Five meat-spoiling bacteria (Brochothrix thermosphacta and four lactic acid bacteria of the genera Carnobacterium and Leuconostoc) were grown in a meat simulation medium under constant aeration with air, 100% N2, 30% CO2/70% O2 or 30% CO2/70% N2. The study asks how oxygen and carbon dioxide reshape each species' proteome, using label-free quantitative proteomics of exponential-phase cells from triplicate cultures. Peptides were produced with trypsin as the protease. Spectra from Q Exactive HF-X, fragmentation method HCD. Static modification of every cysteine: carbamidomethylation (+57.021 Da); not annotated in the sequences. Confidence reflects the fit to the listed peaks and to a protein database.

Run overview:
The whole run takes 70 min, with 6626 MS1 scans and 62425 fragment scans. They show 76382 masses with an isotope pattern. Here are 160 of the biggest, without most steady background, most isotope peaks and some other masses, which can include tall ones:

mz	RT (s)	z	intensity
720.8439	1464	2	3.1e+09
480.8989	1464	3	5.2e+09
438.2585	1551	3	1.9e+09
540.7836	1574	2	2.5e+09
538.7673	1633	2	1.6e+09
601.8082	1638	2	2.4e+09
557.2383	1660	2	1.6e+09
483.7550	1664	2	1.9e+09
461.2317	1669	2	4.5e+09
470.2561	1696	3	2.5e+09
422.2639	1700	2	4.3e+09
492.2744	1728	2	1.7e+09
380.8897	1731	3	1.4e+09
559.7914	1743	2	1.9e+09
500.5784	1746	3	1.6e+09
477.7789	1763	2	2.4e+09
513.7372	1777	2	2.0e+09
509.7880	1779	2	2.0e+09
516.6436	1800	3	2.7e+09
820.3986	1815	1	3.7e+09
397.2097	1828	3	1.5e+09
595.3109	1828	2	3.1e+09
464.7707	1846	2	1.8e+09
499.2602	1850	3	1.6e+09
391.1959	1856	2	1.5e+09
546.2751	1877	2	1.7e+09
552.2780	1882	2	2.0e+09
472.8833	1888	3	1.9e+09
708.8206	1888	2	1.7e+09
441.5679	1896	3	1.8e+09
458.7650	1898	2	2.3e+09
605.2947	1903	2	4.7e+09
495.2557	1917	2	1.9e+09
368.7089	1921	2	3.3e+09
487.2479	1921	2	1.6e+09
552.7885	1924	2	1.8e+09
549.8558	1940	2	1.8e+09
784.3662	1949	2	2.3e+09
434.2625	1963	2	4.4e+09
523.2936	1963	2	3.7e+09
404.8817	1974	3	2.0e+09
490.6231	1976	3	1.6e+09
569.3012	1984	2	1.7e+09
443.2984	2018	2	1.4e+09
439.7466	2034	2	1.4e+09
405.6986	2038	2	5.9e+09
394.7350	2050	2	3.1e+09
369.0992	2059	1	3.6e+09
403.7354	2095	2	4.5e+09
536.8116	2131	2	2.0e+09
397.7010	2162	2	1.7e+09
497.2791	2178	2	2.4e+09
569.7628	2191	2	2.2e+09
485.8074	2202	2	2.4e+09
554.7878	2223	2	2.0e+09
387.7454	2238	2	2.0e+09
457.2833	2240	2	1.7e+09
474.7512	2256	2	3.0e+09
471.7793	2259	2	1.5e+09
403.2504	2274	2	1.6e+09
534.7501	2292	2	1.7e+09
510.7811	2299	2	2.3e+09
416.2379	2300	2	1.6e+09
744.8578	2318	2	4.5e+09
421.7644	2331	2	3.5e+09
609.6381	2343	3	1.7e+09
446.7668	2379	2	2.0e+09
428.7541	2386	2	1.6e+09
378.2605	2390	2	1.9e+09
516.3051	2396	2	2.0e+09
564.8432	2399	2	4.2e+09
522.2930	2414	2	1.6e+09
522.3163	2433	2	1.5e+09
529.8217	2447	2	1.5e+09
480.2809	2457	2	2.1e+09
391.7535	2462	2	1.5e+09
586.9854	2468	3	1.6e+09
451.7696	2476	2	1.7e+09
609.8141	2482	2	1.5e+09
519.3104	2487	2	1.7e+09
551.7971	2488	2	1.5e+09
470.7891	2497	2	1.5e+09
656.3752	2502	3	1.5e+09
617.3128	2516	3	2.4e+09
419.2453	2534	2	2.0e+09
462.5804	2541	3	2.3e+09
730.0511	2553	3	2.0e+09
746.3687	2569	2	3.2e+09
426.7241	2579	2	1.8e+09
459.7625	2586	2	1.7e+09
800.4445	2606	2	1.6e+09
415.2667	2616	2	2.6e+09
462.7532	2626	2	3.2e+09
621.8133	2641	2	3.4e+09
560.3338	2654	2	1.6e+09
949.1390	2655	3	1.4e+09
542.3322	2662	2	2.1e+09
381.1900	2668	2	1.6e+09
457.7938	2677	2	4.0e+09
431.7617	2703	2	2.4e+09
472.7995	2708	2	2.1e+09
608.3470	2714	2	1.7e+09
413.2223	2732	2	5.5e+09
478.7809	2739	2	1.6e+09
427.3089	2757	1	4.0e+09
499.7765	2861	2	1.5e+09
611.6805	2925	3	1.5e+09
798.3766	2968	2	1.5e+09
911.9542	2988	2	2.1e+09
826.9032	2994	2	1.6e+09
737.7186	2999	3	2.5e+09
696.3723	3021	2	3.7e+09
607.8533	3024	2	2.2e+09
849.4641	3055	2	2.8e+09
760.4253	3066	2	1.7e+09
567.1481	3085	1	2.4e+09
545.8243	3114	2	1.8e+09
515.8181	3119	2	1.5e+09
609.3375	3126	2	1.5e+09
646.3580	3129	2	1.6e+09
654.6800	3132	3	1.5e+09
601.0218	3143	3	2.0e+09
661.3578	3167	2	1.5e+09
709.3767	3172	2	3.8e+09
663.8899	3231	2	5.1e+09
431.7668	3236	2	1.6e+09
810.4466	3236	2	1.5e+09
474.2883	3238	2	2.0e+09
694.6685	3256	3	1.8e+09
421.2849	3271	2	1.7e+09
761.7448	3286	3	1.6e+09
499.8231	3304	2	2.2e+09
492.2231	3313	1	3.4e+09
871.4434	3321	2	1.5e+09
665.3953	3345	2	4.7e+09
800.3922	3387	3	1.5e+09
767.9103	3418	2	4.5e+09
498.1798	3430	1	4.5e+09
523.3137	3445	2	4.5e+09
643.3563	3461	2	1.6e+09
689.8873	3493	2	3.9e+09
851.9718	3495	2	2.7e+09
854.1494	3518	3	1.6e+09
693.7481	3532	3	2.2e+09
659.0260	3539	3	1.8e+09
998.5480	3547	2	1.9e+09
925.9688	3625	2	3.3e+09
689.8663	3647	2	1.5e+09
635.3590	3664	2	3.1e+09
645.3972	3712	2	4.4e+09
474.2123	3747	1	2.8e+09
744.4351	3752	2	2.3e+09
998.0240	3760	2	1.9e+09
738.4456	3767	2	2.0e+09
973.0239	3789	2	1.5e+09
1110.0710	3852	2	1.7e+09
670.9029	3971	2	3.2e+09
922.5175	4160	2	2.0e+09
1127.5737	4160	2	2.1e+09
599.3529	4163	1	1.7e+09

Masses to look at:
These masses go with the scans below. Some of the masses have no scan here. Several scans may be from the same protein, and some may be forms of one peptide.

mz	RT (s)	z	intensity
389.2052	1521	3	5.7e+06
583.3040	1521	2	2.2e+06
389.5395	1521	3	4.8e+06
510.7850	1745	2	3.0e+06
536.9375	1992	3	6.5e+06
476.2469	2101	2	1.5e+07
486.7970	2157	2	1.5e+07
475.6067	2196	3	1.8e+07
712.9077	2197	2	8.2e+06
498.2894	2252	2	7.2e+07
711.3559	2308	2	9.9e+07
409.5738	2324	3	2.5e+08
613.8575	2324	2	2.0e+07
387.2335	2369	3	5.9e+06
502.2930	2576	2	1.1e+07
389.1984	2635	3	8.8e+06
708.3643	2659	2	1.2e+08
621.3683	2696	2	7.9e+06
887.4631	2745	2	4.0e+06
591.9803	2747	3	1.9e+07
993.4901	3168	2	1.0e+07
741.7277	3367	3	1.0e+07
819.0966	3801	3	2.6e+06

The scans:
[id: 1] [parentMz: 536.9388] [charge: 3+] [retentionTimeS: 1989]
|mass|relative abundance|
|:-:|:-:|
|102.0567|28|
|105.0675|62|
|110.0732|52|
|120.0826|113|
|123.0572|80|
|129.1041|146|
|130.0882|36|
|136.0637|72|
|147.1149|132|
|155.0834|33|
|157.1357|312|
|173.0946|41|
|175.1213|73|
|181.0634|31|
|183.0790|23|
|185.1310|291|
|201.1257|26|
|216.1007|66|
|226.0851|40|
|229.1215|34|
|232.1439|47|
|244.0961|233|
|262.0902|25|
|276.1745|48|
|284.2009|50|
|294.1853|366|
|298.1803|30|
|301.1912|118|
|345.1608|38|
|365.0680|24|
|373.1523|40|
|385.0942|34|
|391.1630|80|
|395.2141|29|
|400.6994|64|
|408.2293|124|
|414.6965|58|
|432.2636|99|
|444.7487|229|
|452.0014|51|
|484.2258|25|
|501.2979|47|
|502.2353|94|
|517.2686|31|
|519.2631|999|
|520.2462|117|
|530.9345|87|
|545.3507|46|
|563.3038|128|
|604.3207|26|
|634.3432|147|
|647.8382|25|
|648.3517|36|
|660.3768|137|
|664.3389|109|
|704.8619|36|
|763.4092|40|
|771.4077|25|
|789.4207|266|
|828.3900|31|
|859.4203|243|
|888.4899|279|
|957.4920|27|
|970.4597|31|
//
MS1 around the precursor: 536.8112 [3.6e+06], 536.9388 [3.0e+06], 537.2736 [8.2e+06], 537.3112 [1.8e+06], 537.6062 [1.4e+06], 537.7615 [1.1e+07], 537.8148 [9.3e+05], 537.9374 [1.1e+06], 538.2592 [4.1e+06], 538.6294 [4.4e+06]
Proposed peptide: EANSHLGHVFTDGPK
Conf.: 99%
Source protein: Peptide methionine sulfoxide reductase MsrB (msrB, A0AAW9JXP9)
Explained peaks: y(1) (147.1149), y(3) (301.1912), y(5) (517.2686), y(6) (664.3389), y(7) (763.4092), y(9) (957.4920), y(11) 2+ (604.3207), y(12) 2+ (647.8382), y(13) 2+ (704.8619), y(1)-H2O (129.1041), y(1)-NH3 (130.0882), b(2)-H2O (183.0790), b(8)-H2O (828.3900), b(8)-H2O 2+ (414.6965), a(1) (102.0567), a(2) (173.0946), prec-H2O 3+ (530.9345), immonium H (110.0732), immonium F (120.0826)
Likely also present: ALVEDEIKR (2+, m/z 536.81): y(1) (175.1213), b(2) (185.1310), b(3) (284.2009), y(4) (545.3507), y(5) (660.3768), y(6) (789.4207), y(7) (888.4899)

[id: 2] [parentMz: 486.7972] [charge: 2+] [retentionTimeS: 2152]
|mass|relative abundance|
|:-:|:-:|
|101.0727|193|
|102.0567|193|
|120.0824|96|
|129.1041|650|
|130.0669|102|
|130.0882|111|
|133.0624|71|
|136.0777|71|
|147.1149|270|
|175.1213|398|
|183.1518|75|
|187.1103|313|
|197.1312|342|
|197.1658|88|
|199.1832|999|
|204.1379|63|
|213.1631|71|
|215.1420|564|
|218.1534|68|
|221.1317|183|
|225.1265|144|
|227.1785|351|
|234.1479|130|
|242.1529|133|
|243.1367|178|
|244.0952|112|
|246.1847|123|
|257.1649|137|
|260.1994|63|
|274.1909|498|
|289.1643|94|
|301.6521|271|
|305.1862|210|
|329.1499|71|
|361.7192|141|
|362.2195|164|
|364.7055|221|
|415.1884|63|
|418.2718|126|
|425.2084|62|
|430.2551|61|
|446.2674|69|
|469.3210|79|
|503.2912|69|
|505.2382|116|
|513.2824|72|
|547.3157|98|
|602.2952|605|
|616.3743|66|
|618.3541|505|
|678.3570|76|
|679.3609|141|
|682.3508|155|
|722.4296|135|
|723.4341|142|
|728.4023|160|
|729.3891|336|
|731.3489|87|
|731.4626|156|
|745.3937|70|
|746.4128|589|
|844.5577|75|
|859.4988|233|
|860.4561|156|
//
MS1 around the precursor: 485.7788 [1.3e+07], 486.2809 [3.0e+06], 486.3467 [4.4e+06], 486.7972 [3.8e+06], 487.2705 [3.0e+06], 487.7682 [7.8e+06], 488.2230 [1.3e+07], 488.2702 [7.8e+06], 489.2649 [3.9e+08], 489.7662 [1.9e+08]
Proposed peptide: ILQAEIASK
Conf.: 99%
Source protein: Pyridoxal phosphate homeostasis protein (RAK27_15930, A0AAW9K5Z9)
Explained peaks: y(1) (147.1149), y(2) (234.1479), y(3) (305.1862), y(4) (418.2718), y(5) (547.3157), y(6) (618.3541), y(7) (746.4128), y(8) (859.4988), y(8) 2+ (430.2551), b(2) (227.1785), y(1)-H2O (129.1041), y(1)-NH3 (130.0882), y(7)-H2O (728.4023), y(7)-NH3 (729.3891), y(7)-H2O 2+ (364.7055), a(2) (199.1832), internal QAE (329.1499), immonium Q (101.0727), immonium E (102.0567)

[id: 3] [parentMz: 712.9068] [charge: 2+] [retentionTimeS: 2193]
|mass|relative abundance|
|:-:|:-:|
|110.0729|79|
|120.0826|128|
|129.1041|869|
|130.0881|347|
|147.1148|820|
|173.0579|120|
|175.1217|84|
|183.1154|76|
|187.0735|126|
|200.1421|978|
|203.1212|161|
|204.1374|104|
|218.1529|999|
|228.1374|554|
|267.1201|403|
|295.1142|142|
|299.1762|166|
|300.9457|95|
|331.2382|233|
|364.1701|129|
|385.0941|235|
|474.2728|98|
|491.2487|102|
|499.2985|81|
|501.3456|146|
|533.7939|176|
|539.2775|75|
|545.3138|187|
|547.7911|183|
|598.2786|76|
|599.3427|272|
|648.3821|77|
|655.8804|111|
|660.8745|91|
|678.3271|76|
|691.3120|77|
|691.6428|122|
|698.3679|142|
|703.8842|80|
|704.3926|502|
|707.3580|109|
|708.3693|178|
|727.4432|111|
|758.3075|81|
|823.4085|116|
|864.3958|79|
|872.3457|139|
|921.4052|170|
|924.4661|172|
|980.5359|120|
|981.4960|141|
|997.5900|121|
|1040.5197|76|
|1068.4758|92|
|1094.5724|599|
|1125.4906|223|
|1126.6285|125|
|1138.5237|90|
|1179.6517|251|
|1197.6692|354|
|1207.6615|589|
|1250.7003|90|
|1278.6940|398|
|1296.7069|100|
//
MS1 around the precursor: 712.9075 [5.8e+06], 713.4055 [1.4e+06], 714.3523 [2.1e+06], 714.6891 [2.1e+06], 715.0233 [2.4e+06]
Proposed peptide: NLAENRPEGLIAK
Conf.: 99%
Source protein: Pyridoxal phosphate homeostasis protein (RAK27_15930, A0AAW9K5Z9)
Explained peaks: y(1) (147.1148), y(2) (218.1529), y(3) (331.2382), y(5) (501.3456), y(7) (727.4432), y(9) (997.5900), y(9) 2+ (499.2985), y(10) (1126.6285), y(11) (1197.6692), y(11) 2+ (599.3427), y(12) 2+ (655.8804), b(2) (228.1374), b(3) (299.1762), b(6) (698.3679), b(8) (924.4661), b(9) (981.4960), b(9) 2+ (491.2487), b(10) (1094.5724), b(10) 2+ (547.7911), b(11) (1207.6615), b(12) (1278.6940), y(1)-H2O (129.1041), y(1)-NH3 (130.0881), y(11)-H2O (1179.6517), b(10)-NH3 2+ (539.2775), a(2) (200.1421), a(12) (1250.7003), prec-NH3 2+ (704.3926), internal EG (187.0735)

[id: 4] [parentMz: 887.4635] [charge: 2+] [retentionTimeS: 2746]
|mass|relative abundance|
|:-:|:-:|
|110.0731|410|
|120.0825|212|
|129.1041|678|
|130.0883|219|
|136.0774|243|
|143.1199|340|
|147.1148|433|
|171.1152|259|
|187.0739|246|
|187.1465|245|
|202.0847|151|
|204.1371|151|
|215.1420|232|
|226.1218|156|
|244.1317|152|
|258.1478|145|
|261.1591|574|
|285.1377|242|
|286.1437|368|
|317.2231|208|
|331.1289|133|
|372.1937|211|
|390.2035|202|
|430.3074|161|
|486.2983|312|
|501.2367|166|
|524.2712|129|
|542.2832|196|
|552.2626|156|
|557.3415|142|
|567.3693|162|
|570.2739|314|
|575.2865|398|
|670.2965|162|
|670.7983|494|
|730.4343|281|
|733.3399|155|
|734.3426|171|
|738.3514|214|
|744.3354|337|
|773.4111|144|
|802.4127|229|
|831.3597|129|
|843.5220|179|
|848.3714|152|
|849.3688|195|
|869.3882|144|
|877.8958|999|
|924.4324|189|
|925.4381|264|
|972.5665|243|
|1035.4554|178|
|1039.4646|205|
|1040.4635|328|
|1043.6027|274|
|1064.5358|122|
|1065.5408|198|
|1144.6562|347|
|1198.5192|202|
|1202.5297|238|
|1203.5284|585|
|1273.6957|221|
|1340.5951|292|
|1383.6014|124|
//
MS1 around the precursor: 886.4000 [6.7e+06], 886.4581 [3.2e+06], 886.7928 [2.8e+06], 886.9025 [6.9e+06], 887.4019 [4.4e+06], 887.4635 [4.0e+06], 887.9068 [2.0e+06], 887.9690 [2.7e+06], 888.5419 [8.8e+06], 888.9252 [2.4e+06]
Proposed peptide: AVSNEETAEIYHLGIK
Conf.: 99%
Source protein: Pyridoxal phosphate homeostasis protein (RAK27_15930, A0AAW9K5Z9)
Explained peaks: y(1) (147.1148), y(3) (317.2231), y(4) (430.3074), y(5) (567.3693), y(6) (730.4343), y(7) (843.5220), y(8) (972.5665), y(9) (1043.6027), y(10) (1144.6562), y(11) (1273.6957), y(14) 2+ (802.4127), b(2) (171.1152), b(3) (258.1478), b(4) (372.1937), b(5) (501.2367), y(1)-H2O (129.1041), y(1)-NH3 (130.0883), a(2) (143.1199), internal SNE (331.1289), immonium H (110.0731), immonium Y (136.0774)
Likely also present: EGVFHYDWYGQENK (2+, m/z 886.40): b(2) (187.0739), y(2) (261.1591), b(3) (286.1437), y(3) (390.2035), b(5) (570.2739), y(5) (575.2865), b(6) (733.3399), y(6) (738.3514), b(7) (848.3714), y(7) (924.4324), y(8) (1039.4646), y(9) (1202.5297)

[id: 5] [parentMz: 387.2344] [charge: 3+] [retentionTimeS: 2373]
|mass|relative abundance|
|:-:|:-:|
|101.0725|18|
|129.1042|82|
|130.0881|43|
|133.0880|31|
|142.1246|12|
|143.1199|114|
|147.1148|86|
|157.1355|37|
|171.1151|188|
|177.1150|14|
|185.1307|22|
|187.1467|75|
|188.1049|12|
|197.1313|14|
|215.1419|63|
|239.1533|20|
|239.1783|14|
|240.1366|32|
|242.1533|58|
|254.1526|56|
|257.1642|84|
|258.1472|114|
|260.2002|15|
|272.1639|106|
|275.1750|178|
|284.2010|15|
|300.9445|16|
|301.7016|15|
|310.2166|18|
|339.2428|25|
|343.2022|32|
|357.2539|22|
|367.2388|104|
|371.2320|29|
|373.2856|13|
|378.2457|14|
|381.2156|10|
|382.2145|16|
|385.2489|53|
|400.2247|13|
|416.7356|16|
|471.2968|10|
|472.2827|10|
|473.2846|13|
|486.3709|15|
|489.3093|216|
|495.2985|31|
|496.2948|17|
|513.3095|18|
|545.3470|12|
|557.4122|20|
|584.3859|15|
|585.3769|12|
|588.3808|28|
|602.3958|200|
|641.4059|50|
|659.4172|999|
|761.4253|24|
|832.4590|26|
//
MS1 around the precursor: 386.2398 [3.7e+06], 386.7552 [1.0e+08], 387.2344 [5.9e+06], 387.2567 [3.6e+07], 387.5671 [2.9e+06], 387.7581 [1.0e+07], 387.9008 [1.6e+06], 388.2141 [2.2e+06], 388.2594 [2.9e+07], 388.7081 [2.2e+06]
Proposed peptide: VATILKEEQK as its M+1 isotope
Conf.: 80%
Source protein: Bifunctional metallophosphatase/5'-nucleotidase (RAK27_07115, A0AAW9K0N5), if the peptide is right
Explained peaks: y(1) (147.1148), y(2) (275.1750), b(2) (171.1151), b(3) (272.1639), b(4) (385.2489), b(7) 2+ (378.2457), y(1)-H2O (129.1042), y(1)-NH3 (130.0881), y(2)-H2O (257.1642), y(2)-NH3 (258.1472), b(3)-H2O (254.1526), b(4)-H2O (367.2388), a(2) (143.1199), a(4) (357.2539), internal LKE (371.2320), immonium Q (101.0725)
Likely also present: NTALIIK (2+, m/z 386.76): y(2) (260.2002), y(3) (373.2856), b(4) (400.2247), y(4) (486.3709), b(5) (513.3095), y(5) (557.4122)

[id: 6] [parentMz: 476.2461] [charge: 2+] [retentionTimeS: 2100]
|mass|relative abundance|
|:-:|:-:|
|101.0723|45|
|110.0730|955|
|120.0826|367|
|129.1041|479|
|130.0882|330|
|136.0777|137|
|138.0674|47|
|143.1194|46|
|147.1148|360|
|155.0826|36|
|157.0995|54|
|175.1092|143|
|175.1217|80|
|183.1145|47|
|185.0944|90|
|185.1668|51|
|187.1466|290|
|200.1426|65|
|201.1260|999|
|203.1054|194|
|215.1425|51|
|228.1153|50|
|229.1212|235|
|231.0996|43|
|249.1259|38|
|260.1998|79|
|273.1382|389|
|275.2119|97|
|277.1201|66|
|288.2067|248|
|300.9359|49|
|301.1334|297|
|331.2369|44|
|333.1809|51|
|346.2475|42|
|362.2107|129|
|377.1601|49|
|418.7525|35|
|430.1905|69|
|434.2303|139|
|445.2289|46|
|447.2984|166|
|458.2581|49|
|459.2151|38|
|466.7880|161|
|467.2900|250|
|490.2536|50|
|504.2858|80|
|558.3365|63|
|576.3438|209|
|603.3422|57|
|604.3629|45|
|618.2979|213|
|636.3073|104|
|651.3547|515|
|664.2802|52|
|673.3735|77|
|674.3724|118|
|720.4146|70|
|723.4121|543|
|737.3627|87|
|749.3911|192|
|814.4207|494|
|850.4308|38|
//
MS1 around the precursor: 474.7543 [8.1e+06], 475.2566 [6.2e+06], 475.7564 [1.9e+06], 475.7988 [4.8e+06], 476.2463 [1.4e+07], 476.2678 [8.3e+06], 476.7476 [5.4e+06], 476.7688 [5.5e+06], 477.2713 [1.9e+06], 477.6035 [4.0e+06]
Proposed peptide: HYFSELR
Conf.: 99%
Source protein: Pyridoxal phosphate homeostasis protein (RAK27_15930, A0AAW9K5Z9)
Explained peaks: y(1) (175.1217), y(2) (288.2067), y(4) (504.2858), y(5) (651.3547), y(6) (814.4207), b(2) (301.1334), b(5) (664.2802), b(3)-H2O (430.1905), a(2) (273.1382), immonium H (110.0730), immonium F (120.0826), immonium Y (136.0777)
Likely also present: DLFETAKK (2+, m/z 476.27): y(1) (147.1148), b(2) (229.1212), y(2) (275.2119), y(3) (346.2475), y(4) (447.2984), y(5) (576.3438), y(6) (723.4121)

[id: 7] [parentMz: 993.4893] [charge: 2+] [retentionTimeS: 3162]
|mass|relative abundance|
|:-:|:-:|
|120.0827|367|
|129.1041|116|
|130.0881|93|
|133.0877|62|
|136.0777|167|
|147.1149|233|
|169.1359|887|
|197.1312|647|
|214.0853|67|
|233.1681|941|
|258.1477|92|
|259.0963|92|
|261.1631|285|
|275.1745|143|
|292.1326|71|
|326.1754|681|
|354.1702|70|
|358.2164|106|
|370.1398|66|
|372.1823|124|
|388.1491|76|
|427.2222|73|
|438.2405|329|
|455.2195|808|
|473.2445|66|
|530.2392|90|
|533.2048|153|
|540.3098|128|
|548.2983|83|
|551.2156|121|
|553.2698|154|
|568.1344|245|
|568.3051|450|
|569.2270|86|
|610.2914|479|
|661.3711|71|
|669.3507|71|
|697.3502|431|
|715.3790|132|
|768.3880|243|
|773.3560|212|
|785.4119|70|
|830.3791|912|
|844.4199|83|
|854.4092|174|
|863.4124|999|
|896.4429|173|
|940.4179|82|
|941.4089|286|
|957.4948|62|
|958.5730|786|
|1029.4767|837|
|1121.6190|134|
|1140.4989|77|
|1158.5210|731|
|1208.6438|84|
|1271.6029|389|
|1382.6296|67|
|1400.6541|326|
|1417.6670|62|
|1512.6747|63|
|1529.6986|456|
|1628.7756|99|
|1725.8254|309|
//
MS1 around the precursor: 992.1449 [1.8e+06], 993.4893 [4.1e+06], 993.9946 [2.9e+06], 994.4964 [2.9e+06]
Proposed peptide: FIPVEELEAQGYGDYQK
Conf.: 99%
Source protein: Peptide methionine sulfoxide reductase MsrB (msrB, A0AAW9JXP9)
Explained peaks: y(1) (147.1149), y(2) (275.1745), y(3) (438.2405), y(4) (553.2698), y(5) (610.2914), y(6) (773.3560), y(7) (830.3791), y(9) (1029.4767), y(10) (1158.5210), y(11) (1271.6029), y(12) (1400.6541), y(13) (1529.6986), y(14) (1628.7756), y(15) (1725.8254), y(15) 2+ (863.4124), b(2) (261.1631), b(3) (358.2164), b(6) (715.3790), y(1)-H2O (129.1041), y(1)-NH3 (130.0881), y(2)-NH3 (258.1477), y(8)-NH3 (941.4089), y(10)-H2O (1140.4989), y(12)-H2O (1382.6296), y(13)-NH3 (1512.6747), y(15)-H2O 2+ (854.4092), a(2) (233.1681), internal PV-CO (169.1359), internal PV (197.1312), internal EE (259.0963), internal YQ (292.1326), internal PVE (326.1754), internal EEL-H2O (354.1702), internal EEL (372.1823), internal PVEE (455.2195), internal PVEEL (568.3051), internal PVEELE (697.3502), immonium F (120.0827), immonium Y (136.0777)

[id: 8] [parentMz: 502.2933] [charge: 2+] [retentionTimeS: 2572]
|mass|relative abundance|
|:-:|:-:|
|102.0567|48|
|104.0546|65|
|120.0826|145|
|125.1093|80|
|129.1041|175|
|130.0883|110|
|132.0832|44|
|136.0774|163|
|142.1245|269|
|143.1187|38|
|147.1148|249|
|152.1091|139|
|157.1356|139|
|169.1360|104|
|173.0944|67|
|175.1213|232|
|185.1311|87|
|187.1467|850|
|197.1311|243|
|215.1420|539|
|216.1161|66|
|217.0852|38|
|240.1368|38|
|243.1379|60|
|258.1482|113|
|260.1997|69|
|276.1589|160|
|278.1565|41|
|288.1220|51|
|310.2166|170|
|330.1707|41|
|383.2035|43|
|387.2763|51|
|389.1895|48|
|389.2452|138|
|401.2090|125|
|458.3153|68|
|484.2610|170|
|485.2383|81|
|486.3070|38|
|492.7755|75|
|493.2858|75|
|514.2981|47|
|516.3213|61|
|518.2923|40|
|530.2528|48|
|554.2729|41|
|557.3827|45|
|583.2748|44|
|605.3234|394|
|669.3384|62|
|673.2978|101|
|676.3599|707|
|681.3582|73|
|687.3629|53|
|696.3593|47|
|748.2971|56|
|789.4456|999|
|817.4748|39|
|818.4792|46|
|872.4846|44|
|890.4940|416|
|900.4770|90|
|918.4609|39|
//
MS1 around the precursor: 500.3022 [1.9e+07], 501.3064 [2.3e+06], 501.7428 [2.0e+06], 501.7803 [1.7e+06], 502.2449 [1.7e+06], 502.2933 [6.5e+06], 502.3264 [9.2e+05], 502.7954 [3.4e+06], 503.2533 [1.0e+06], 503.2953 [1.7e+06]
Proposed peptide: LTLASEIEK
Conf.: 99%
Source protein: Pyridoxal phosphate homeostasis protein (RAK27_15930, A0AAW9K5Z9)
Explained peaks: y(1) (147.1148), y(2) (276.1589), y(3) (389.2452), y(4) (518.2923), y(5) (605.3234), y(6) (676.3599), y(7) (789.4456), y(8) (890.4940), b(2) (215.1420), y(1)-H2O (129.1041), y(1)-NH3 (130.0883), y(2)-H2O (258.1482), y(6)-NH3 2+ (330.1707), y(8)-H2O (872.4846), b(2)-H2O (197.1311), b(3)-H2O (310.2166), a(2) (187.1467), prec-H2O 2+ (493.2858), internal LA-CO (157.1356), internal LA (185.1311), internal SE (217.0852), internal EI (243.1379), internal ASE (288.1220), internal LASE (401.2090), immonium E (102.0567)

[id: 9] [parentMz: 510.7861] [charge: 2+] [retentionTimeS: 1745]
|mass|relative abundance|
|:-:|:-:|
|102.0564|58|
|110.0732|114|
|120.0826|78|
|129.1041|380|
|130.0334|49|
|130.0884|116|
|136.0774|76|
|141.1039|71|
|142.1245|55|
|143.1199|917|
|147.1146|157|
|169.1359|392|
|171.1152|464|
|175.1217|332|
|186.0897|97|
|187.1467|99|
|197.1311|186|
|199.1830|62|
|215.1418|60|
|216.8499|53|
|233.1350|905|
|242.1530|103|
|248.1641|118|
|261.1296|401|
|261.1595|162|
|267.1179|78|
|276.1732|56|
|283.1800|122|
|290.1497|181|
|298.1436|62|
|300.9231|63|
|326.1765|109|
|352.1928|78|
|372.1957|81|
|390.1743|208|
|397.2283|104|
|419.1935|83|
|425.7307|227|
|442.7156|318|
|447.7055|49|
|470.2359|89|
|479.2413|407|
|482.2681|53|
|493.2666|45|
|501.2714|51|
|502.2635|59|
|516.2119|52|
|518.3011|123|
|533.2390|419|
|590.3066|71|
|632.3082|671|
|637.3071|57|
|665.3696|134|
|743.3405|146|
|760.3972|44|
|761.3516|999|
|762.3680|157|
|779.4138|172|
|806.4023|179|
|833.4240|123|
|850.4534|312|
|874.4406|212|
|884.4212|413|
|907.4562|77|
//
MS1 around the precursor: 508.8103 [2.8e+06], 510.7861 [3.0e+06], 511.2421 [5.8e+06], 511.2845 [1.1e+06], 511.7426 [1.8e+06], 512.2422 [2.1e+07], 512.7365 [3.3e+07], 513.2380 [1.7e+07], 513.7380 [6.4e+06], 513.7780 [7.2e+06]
Proposed peptide: GLANFKENK
Conf.: 99%
Source protein: Orotate phosphoribosyltransferase (pyrE, A0AAW9K065)
Explained peaks: y(1) (147.1146), y(2) (261.1595), y(4) (518.3011), y(5) (665.3696), y(6) (779.4138), y(7) (850.4534), y(7) 2+ (425.7307), y(8) 2+ (482.2681), b(2) (171.1152), b(3) (242.1530), y(1)-H2O (129.1041), y(1)-NH3 (130.0884), y(4)-NH3 (501.2714), y(7)-NH3 (833.4240), b(7)-NH3 2+ (372.1957), a(2) (143.1199), immonium E (102.0564), immonium F (120.0826)
Likely also present: M[Oxidation]LEVNEDR (2+, m/z 511.24): y(1) (175.1217), b(2) (261.1296), y(2) (290.1497), b(3) (390.1743), y(3) (419.1935), y(4) (533.2390), y(5) (632.3082), y(6) (761.3516), y(7) (874.4406)

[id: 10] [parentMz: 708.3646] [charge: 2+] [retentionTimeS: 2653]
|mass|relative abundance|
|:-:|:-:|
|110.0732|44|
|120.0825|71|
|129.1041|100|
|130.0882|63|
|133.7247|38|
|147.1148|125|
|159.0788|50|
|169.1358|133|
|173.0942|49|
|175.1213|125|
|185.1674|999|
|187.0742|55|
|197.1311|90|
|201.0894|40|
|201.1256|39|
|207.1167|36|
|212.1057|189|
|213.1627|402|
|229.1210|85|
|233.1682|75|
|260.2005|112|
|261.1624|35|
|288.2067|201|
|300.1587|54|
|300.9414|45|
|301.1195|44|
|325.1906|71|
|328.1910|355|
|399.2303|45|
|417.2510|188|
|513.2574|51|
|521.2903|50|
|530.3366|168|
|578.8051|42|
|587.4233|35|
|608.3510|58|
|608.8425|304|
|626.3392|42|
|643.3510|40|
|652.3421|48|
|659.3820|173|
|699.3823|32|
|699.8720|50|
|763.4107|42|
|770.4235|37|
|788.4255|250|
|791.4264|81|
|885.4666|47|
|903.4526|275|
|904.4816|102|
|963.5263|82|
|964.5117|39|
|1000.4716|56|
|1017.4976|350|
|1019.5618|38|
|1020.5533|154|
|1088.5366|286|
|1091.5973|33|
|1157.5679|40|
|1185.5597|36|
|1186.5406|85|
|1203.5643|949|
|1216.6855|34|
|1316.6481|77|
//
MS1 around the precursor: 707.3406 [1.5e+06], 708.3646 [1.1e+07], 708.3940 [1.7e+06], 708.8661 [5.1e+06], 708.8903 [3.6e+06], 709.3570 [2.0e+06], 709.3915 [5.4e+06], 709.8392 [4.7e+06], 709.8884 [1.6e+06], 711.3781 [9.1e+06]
Proposed peptide: VLDANDEEIELR
Conf.: 99%
Source protein: DNA-directed RNA polymerase subunit beta (rpoB, A0AAW9JRT0)
Explained peaks: y(1) (175.1213), y(2) (288.2067), y(3) (417.2510), y(4) (530.3366), y(5) (659.3820), y(6) (788.4255), y(7) (903.4526), y(8) (1017.4976), y(9) (1088.5366), y(10) (1203.5643), y(11) (1316.6481), b(2) (213.1627), b(3) (328.1910), b(4) (399.2303), y(8)-NH3 (1000.4716), y(10)-H2O (1185.5597), y(10)-NH3 (1186.5406), a(2) (185.1674), internal DA-CO (159.0788), internal DA (187.0742), internal LD-CO (201.1256), internal LD (229.1210), internal LDA (300.1587), internal DAN (301.1195)

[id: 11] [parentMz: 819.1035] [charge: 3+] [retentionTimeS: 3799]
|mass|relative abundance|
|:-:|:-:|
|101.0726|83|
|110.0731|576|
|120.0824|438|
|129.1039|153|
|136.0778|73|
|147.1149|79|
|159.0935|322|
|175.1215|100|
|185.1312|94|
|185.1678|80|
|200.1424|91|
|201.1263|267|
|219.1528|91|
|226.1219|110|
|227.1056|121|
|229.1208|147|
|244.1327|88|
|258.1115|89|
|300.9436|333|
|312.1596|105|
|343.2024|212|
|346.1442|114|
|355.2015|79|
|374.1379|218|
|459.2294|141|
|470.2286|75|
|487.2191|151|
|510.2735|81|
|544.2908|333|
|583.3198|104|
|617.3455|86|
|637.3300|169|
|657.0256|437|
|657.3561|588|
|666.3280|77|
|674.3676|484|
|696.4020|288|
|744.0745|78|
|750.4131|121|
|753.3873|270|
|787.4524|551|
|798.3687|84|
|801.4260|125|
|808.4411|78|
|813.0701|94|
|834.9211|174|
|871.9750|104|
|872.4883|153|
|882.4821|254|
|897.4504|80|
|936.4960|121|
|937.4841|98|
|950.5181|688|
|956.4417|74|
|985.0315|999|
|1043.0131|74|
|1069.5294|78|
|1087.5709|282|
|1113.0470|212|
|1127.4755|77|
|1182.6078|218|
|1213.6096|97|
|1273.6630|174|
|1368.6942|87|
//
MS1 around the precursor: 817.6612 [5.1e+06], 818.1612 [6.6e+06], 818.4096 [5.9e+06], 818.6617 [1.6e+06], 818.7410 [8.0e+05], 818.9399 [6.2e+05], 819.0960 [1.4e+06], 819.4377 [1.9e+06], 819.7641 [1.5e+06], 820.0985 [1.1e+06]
Proposed peptide: [Gln->pyro-Glu]-QDFLPEKDIIWHYIGNLQSR
Conf.: 90%
Source protein: Pyridoxal phosphate homeostasis protein (RAK27_15930, A0AAW9K5Z9)
Explained peaks: y(1) (175.1215), y(5) (617.3455), y(6) (674.3676), y(7) (787.4524), y(8) (950.5181), y(9) (1087.5709), y(9) 2+ (544.2908), y(10) (1273.6630), y(10) 2+ (637.3300), y(12) 2+ (750.4131), y(14) 2+ (871.9750), y(15) 2+ (936.4960), y(16) 2+ (985.0315), b(3) (374.1379), b(4) (487.2191), b(8) (956.4417), b(9) (1069.5294), b(10) (1182.6078), b(11) (1368.6942), b(12) 2+ (753.3873), b(13) 2+ (834.9211), a(3) (346.1442), a(4) (459.2294), prec-H2O 3+ (813.0701), internal DI-CO (201.1263), internal PE (227.1056), internal DI (229.1208), internal KD (244.1327), internal PEK (355.2015), internal PEKD (470.2286), internal PEKDII (696.4020), immonium Q (101.0726), immonium H (110.0731), immonium F (120.0824), immonium Y (136.0778), immonium W (159.0935)

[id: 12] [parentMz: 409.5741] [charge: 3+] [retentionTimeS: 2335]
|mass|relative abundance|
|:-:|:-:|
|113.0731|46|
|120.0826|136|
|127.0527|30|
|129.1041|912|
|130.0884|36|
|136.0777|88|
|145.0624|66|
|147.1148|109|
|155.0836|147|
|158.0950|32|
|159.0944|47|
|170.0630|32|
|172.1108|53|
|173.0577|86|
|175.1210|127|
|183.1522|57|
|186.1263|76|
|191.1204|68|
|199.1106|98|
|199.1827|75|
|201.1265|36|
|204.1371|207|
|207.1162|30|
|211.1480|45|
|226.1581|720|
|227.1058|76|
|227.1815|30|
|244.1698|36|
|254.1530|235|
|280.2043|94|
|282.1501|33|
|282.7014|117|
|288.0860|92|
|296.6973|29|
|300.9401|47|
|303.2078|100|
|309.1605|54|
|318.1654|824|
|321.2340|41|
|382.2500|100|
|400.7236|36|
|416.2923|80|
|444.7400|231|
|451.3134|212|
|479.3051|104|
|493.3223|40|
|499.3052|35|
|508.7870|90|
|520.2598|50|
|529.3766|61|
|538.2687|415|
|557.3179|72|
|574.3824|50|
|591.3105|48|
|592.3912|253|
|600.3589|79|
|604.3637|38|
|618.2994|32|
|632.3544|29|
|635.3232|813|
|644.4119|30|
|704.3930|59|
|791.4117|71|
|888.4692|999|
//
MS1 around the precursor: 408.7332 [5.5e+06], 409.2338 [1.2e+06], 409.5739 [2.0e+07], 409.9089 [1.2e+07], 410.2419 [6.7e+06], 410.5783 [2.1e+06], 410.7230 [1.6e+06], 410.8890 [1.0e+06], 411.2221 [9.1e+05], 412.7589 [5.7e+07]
Proposed peptide: IPKPGVPESFR
Conf.: 99%
Source protein: DNA-directed RNA polymerase subunit beta (rpoB, A0AAW9JRT0)
Explained peaks: y(1) (175.1210), y(4) (538.2687), y(5) (635.3232), y(5) 2+ (318.1654), y(7) (791.4117), y(8) (888.4692), y(8) 2+ (444.7400), y(9) 2+ (508.7870), y(10) 2+ (557.3179), b(2) (211.1480), b(5) (493.3223), b(6) (592.3912), b(6) 2+ (296.6973), y(1)-NH3 (158.0950), y(4)-H2O (520.2598), y(5)-NH3 (618.2994), y(5)-H2O 2+ (309.1605), b(3)-H2O (321.2340), b(6)-H2O (574.3824), a(2) (183.1522), internal PG (155.0836), internal PE-CO (199.1106), internal PK (226.1581), internal PE (227.1058), internal PGV (254.1530), internal KPGV (382.2500), internal PKPGV (479.3051), immonium F (120.0826)
Likely also present: DGDLLVGK (2+, m/z 408.73): y(1) (147.1148), b(2) (173.0577), y(2) (204.1371), b(3) (288.0860), y(3) (303.2078), y(4) (416.2923), y(5) (529.3766)

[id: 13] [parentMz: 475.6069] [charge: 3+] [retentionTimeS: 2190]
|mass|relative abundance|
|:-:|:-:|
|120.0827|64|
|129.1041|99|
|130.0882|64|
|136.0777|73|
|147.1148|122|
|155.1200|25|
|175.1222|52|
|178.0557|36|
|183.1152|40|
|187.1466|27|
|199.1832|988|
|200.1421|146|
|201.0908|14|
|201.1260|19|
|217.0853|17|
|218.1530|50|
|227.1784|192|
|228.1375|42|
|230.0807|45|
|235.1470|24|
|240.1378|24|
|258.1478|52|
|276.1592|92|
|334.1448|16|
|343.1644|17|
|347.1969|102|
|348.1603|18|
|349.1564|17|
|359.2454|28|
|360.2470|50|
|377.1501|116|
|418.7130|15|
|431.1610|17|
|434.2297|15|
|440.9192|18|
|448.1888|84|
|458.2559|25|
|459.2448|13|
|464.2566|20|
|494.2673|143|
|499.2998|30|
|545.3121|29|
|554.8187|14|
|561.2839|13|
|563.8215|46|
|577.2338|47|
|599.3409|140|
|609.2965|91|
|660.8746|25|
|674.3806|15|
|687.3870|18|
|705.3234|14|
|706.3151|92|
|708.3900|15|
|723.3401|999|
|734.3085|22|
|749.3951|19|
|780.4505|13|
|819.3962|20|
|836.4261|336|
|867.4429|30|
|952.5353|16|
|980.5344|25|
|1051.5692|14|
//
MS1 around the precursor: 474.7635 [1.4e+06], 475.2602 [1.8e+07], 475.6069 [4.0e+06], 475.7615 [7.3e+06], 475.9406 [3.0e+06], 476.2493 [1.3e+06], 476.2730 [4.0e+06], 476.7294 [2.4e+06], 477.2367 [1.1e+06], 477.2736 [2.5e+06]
The same neutral mass as scan 3, in a different charge state and at about the same time. Shared peaks include that scan's b(2), y(1), y(2), y(9) 2+ and y(11) 2+.
Proposed peptide: NLAENRPEGLIAK
Conf.: 90%
Source protein: Pyridoxal phosphate homeostasis protein (RAK27_15930, A0AAW9K5Z9)
Explained peaks: y(1) (147.1148), y(2) (218.1530), y(9) 2+ (499.2998), y(10) 2+ (563.8215), y(11) 2+ (599.3409), b(2) (228.1375), y(1)-H2O (129.1041), y(1)-NH3 (130.0882), y(2)-NH3 (201.1260), y(10)-H2O 2+ (554.8187), a(2) (200.1421)
Likely also present: IINDFAEK (2+, m/z 475.26): b(2) (227.1784), y(2) (276.1592), y(3) (347.1969), y(4) (494.2673), y(5) (609.2965), y(6) (723.3401), y(7) (836.4261)

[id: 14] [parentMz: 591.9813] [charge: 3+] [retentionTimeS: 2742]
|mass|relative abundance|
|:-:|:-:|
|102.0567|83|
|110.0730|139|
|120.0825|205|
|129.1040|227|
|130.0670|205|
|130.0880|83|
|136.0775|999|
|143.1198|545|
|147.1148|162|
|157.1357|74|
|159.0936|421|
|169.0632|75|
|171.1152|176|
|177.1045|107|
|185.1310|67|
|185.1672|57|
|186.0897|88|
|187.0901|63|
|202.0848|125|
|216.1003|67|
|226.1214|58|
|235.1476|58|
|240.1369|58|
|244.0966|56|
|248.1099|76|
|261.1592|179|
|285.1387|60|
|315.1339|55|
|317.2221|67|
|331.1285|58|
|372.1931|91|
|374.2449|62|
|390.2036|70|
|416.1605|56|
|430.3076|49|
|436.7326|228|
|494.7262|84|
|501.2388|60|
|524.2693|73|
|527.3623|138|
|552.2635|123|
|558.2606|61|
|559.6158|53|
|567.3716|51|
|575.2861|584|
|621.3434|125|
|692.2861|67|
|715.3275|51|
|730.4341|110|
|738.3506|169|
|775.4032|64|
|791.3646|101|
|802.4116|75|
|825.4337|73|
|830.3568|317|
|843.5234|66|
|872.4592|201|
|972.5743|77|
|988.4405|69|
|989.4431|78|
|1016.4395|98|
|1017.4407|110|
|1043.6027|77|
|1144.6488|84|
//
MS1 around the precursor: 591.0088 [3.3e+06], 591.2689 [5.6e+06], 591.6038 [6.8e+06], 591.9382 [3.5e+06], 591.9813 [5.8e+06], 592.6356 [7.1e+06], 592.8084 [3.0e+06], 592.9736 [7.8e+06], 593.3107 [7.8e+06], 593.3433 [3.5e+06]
Same neutral mass as scan 4, in a different charge state and at about the same time. The peaks in common include scan 4's y(4), y(5), y(6), y(7), y(8), y(9), y(10) and y(14) 2+.
Proposed peptide: AVSNEETAEIYHLGIK
Conf.: 99%
Source protein: Pyridoxal phosphate homeostasis protein (RAK27_15930, A0AAW9K5Z9)
Explained peaks: y(1) (147.1148), y(3) (317.2221), y(4) (430.3076), y(5) (567.3716), y(6) (730.4341), y(7) (843.5234), y(8) (972.5743), y(9) (1043.6027), y(10) (1144.6488), y(14) 2+ (802.4116), b(2) (171.1152), b(4) (372.1931), b(5) (501.2388), y(1)-H2O (129.1040), y(1)-NH3 (130.0880), b(3)-H2O (240.1369), a(2) (143.1198), internal SNE (331.1285), immonium E (102.0567), immonium H (110.0730), immonium Y (136.0775)

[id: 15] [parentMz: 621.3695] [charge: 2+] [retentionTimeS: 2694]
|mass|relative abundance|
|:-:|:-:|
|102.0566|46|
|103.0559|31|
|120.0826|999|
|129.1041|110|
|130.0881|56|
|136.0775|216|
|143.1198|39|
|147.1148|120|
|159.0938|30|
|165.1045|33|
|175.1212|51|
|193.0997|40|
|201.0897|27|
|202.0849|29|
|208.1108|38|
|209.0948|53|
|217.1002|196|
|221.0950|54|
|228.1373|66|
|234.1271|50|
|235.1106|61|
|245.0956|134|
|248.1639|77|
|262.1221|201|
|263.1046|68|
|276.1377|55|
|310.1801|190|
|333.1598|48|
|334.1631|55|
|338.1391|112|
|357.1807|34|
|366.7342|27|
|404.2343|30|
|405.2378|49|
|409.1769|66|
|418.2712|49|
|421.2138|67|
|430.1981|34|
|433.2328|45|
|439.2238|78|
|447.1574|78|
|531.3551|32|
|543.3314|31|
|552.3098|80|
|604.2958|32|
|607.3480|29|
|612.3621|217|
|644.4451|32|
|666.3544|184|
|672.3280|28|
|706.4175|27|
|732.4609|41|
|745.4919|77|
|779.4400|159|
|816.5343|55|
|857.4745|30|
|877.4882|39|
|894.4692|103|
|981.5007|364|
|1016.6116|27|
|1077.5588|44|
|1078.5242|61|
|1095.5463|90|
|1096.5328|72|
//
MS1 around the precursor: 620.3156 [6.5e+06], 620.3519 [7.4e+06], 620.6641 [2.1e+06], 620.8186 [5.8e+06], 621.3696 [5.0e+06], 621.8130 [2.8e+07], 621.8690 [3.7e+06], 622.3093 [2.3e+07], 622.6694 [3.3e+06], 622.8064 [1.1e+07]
Proposed peptide: QPEAATLIAVTK
Conf.: 99%
Source protein: Pyridoxal phosphate homeostasis protein (RAK27_15930, A0AAW9K5Z9)
Explained peaks: y(1) (147.1148), y(2) (248.1639), y(4) (418.2712), y(5) (531.3551), y(6) (644.4451), y(7) (745.4919), y(8) (816.5343), y(10) (1016.6116), y(1)-H2O (129.1041), y(1)-NH3 (130.0881), b(2)-H2O (208.1108), b(2)-NH3 (209.0948), b(3)-NH3 (338.1391), b(4)-NH3 (409.1769), b(9)-H2O (877.4882), prec-H2O 2+ (612.3621), immonium E (102.0566)

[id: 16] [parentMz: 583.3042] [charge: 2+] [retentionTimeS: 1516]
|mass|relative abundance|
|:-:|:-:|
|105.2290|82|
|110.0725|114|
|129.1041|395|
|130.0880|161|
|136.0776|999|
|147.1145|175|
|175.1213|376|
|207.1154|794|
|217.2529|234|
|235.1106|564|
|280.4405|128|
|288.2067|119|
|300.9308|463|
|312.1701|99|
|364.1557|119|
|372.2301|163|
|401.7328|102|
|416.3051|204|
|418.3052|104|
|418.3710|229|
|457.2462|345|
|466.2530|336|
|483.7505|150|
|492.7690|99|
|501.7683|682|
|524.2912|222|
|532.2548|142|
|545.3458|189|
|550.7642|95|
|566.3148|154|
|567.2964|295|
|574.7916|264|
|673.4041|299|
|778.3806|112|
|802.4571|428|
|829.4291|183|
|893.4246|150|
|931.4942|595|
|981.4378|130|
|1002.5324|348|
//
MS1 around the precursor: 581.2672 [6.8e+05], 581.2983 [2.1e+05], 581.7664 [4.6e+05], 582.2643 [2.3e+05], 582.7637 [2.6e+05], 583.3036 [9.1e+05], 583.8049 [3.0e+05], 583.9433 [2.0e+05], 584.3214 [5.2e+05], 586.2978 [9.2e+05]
Proposed peptide: YAEEQEKIR
Conf.: 99%
Source protein: DNA-directed RNA polymerase subunit beta (rpoB, A0AAW9JRT0)
Explained peaks: y(1) (175.1213), y(2) (288.2067), y(3) (416.3051), y(4) (545.3458), y(5) (673.4041), y(6) (802.4571), y(6) 2+ (401.7328), y(7) (931.4942), y(7) 2+ (466.2530), y(8) (1002.5324), y(8) 2+ (501.7683), b(2) (235.1106), b(3) (364.1557), y(7)-H2O 2+ (457.2462), y(8)-H2O 2+ (492.7690), a(2) (207.1154), prec-NH3 2+ (574.7916), immonium Y (136.0776)

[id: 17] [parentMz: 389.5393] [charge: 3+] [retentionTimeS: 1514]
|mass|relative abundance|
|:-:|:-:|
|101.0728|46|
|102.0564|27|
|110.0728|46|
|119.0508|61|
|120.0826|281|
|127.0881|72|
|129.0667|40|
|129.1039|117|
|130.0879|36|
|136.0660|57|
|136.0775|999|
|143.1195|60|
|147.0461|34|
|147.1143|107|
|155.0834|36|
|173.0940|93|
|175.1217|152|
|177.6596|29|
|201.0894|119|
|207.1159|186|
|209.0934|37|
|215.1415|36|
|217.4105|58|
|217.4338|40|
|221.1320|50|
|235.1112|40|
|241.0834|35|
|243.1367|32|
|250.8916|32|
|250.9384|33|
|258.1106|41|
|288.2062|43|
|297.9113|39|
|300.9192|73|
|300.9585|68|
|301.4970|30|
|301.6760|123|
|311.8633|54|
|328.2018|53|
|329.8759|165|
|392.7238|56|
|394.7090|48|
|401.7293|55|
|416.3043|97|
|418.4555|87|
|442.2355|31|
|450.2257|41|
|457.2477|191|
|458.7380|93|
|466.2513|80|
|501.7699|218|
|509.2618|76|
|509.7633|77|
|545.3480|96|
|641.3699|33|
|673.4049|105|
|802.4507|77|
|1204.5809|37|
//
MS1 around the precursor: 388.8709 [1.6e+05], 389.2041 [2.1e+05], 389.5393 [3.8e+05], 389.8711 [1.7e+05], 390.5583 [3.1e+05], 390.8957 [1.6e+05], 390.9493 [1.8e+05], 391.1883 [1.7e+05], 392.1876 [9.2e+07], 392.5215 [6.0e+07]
Proposed peptide: YAEEQEKIR as its M+1 isotope
Conf.: 99%
Source protein: DNA-directed RNA polymerase subunit beta (rpoB, A0AAW9JRT0)
Explained peaks: y(1) (175.1217), y(2) (288.2062), y(3) (416.3043), y(4) (545.3480), y(5) (673.4049), y(6) (802.4507), y(6) 2+ (401.7293), y(7) 2+ (466.2513), y(8) 2+ (501.7699), b(2) (235.1112), y(5)-H2O 2+ (328.2018), y(6)-H2O 2+ (392.7238), y(7)-H2O 2+ (457.2477), a(2) (207.1159), internal AE-CO (173.0940), internal AE (201.0894), internal EQ (258.1106), immonium Q (101.0728), immonium E (102.0564), immonium Y (136.0775)

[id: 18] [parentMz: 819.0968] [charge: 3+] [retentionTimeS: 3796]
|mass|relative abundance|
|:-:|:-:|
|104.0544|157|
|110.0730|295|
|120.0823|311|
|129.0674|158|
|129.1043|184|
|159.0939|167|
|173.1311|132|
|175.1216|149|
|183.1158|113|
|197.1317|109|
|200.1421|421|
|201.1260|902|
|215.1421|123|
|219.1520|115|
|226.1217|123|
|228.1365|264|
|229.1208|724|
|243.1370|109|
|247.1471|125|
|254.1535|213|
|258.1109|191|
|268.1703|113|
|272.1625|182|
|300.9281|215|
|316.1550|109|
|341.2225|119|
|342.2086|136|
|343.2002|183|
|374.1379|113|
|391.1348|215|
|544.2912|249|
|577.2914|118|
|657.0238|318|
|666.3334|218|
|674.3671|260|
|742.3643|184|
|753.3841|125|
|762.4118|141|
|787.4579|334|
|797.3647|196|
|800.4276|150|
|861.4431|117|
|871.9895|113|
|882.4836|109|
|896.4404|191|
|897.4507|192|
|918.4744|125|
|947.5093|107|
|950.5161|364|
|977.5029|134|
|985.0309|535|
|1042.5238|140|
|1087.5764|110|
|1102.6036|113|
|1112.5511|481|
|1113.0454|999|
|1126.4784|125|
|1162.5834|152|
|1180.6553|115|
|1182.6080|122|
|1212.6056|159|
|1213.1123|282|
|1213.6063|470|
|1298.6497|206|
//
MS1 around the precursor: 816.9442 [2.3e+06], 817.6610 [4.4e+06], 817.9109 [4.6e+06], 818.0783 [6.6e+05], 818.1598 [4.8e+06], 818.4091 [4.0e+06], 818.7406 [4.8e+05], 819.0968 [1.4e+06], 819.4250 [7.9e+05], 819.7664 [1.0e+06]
Same precursor as scan 11 and at about the same time. The peaks in common include that scan's y(1), y(6), y(7), y(8), y(9), y(9) 2+, y(14) 2+ and y(16) 2+.
Proposed peptide: [Gln->pyro-Glu]-QDFLPEKDIIWHYIGNLQSR
Conf.: 90%
Source protein: Pyridoxal phosphate homeostasis protein (RAK27_15930, A0AAW9K5Z9)
Explained peaks: y(1) (175.1216), y(6) (674.3671), y(7) (787.4579), y(8) (950.5161), y(9) (1087.5764), y(9) 2+ (544.2912), y(14) 2+ (871.9895), y(16) 2+ (985.0309), b(3) (374.1379), b(10) (1182.6080), b(12) 2+ (753.3841), immonium H (110.0730), immonium F (120.0823), immonium W (159.0939)

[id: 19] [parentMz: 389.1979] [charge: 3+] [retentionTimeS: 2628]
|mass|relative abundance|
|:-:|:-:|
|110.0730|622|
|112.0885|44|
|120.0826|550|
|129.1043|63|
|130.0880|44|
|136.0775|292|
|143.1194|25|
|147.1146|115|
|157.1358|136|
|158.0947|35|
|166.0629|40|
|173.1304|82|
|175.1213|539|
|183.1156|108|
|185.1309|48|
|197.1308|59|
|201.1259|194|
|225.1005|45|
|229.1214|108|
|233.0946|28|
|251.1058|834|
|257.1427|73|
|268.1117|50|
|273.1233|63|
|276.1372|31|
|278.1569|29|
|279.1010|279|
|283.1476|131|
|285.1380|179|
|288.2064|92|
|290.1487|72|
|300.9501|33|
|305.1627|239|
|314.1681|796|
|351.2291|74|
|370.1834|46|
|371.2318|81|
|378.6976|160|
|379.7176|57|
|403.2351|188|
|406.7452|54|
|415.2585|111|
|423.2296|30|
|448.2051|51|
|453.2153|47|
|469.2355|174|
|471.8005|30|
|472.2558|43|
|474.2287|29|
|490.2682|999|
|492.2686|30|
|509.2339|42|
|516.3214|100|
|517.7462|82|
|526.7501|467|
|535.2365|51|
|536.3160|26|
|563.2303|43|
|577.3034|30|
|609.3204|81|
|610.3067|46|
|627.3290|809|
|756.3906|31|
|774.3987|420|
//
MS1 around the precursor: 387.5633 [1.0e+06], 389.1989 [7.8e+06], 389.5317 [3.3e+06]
Proposed peptide: IDYFHSLDR
Conf.: 99%
Source protein: Pyridoxal phosphate homeostasis protein (RAK27_15930, A0AAW9K5Z9)
Explained peaks: y(1) (175.1213), y(2) (290.1487), y(3) (403.2351), y(4) (490.2682), y(5) (627.3290), y(5) 2+ (314.1681), y(6) (774.3987), y(7) 2+ (469.2355), y(8) 2+ (526.7501), b(2) (229.1214), y(1)-NH3 (158.0947), y(2)-NH3 (273.1233), y(4)-H2O (472.2558), y(5)-H2O (609.3204), y(5)-NH3 (610.3067), y(5)-H2O 2+ (305.1627), y(6)-H2O (756.3906), y(6)-H2O 2+ (378.6976), y(8)-H2O 2+ (517.7462), a(2) (201.1259), internal HS (225.1005), internal DY-CO (251.1058), internal FH-CO (257.1427), internal DY (279.1010), internal FH (285.1380), internal YFH (448.2051), internal HSLD (453.2153), internal YFHS (535.2365), internal DYFH (563.2303), immonium H (110.0730), immonium R-NH3 (112.0885), immonium F (120.0826), immonium Y (136.0775)

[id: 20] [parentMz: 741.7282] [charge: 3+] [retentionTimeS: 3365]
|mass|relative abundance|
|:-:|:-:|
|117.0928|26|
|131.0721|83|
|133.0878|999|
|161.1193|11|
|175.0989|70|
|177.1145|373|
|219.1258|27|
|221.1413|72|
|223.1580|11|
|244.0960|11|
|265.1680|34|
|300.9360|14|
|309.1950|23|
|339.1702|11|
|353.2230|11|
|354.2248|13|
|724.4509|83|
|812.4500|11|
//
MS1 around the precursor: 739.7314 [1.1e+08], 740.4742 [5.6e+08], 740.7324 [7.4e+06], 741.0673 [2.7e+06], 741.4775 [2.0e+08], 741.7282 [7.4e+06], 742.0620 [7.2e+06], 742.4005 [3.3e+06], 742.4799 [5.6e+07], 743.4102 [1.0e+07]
Proposed peptide: ENLQQVEETLNLSLTHAQR
Conf.: 60%
Source protein: Pyridoxal phosphate homeostasis protein (RAK27_15930, A0AAW9K5Z9), if the peptide is right
Explained peaks: y(7) (812.4500), b(2) (244.0960), b(3)-H2O (339.1702)

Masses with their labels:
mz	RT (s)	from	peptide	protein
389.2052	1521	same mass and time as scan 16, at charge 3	YAEEQEKIR	rpoB
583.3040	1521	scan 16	YAEEQEKIR	rpoB
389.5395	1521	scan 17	YAEEQEKIR as its M+1 isotope	rpoB
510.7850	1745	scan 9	GLANFKENK	pyrE
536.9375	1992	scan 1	EANSHLGHVFTDGPK	msrB
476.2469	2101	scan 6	HYFSELR	Pyridoxal phosphate homeostasis protein (A0AAW9K5Z9)
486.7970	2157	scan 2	ILQAEIASK	Pyridoxal phosphate homeostasis protein (A0AAW9K5Z9)
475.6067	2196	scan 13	NLAENRPEGLIAK	Pyridoxal phosphate homeostasis protein (A0AAW9K5Z9)
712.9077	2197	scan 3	NLAENRPEGLIAK	Pyridoxal phosphate homeostasis protein (A0AAW9K5Z9)
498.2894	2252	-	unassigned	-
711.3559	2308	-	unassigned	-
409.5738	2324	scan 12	IPKPGVPESFR	rpoB
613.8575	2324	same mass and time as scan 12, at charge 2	IPKPGVPESFR	rpoB
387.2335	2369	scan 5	VATILKEEQK as its M+1 isotope (uncertain)	Bifunctional metallophosphatase/5'-nucleotidase (A0AAW9K0N5), if the peptide is right
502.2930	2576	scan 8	LTLASEIEK	Pyridoxal phosphate homeostasis protein (A0AAW9K5Z9)
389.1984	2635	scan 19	IDYFHSLDR	Pyridoxal phosphate homeostasis protein (A0AAW9K5Z9)
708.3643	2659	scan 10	VLDANDEEIELR	rpoB
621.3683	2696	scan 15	QPEAATLIAVTK	Pyridoxal phosphate homeostasis protein (A0AAW9K5Z9)
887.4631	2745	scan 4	AVSNEETAEIYHLGIK	Pyridoxal phosphate homeostasis protein (A0AAW9K5Z9)
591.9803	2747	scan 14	AVSNEETAEIYHLGIK	Pyridoxal phosphate homeostasis protein (A0AAW9K5Z9)
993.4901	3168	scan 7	FIPVEELEAQGYGDYQK	msrB
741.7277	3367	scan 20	ENLQQVEETLNLSLTHAQR (uncertain)	Pyridoxal phosphate homeostasis protein (A0AAW9K5Z9), if the peptide is right
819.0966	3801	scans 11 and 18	[Gln->pyro-Glu]-QDFLPEKDIIWHYIGNLQSR	Pyridoxal phosphate homeostasis protein (A0AAW9K5Z9)

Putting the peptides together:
- Scans 1 and 7: 2 peptides of Peptide methionine sulfoxide reductase MsrB (msrB, A0AAW9JXP9). These scans cover residues 96-110 and 126-142 of its 147 residues.
- Scans 2, 3, 4, 6, 8, 11, 13, 14, 15, 18 and 19: 8 peptides of Pyridoxal phosphate homeostasis protein (RAK27_15930, A0AAW9K5Z9). These scans cover residues 24-84, 93-110 and 171-186 of its 223 residues. Scan 20 may belong here too.
- Scans 10, 12, 16 and 17: 3 peptides of DNA-directed RNA polymerase subunit beta (rpoB, A0AAW9JRT0). These scans cover residues 1118-1128, 1143-1154 and 1171-1179 of its 1193 residues.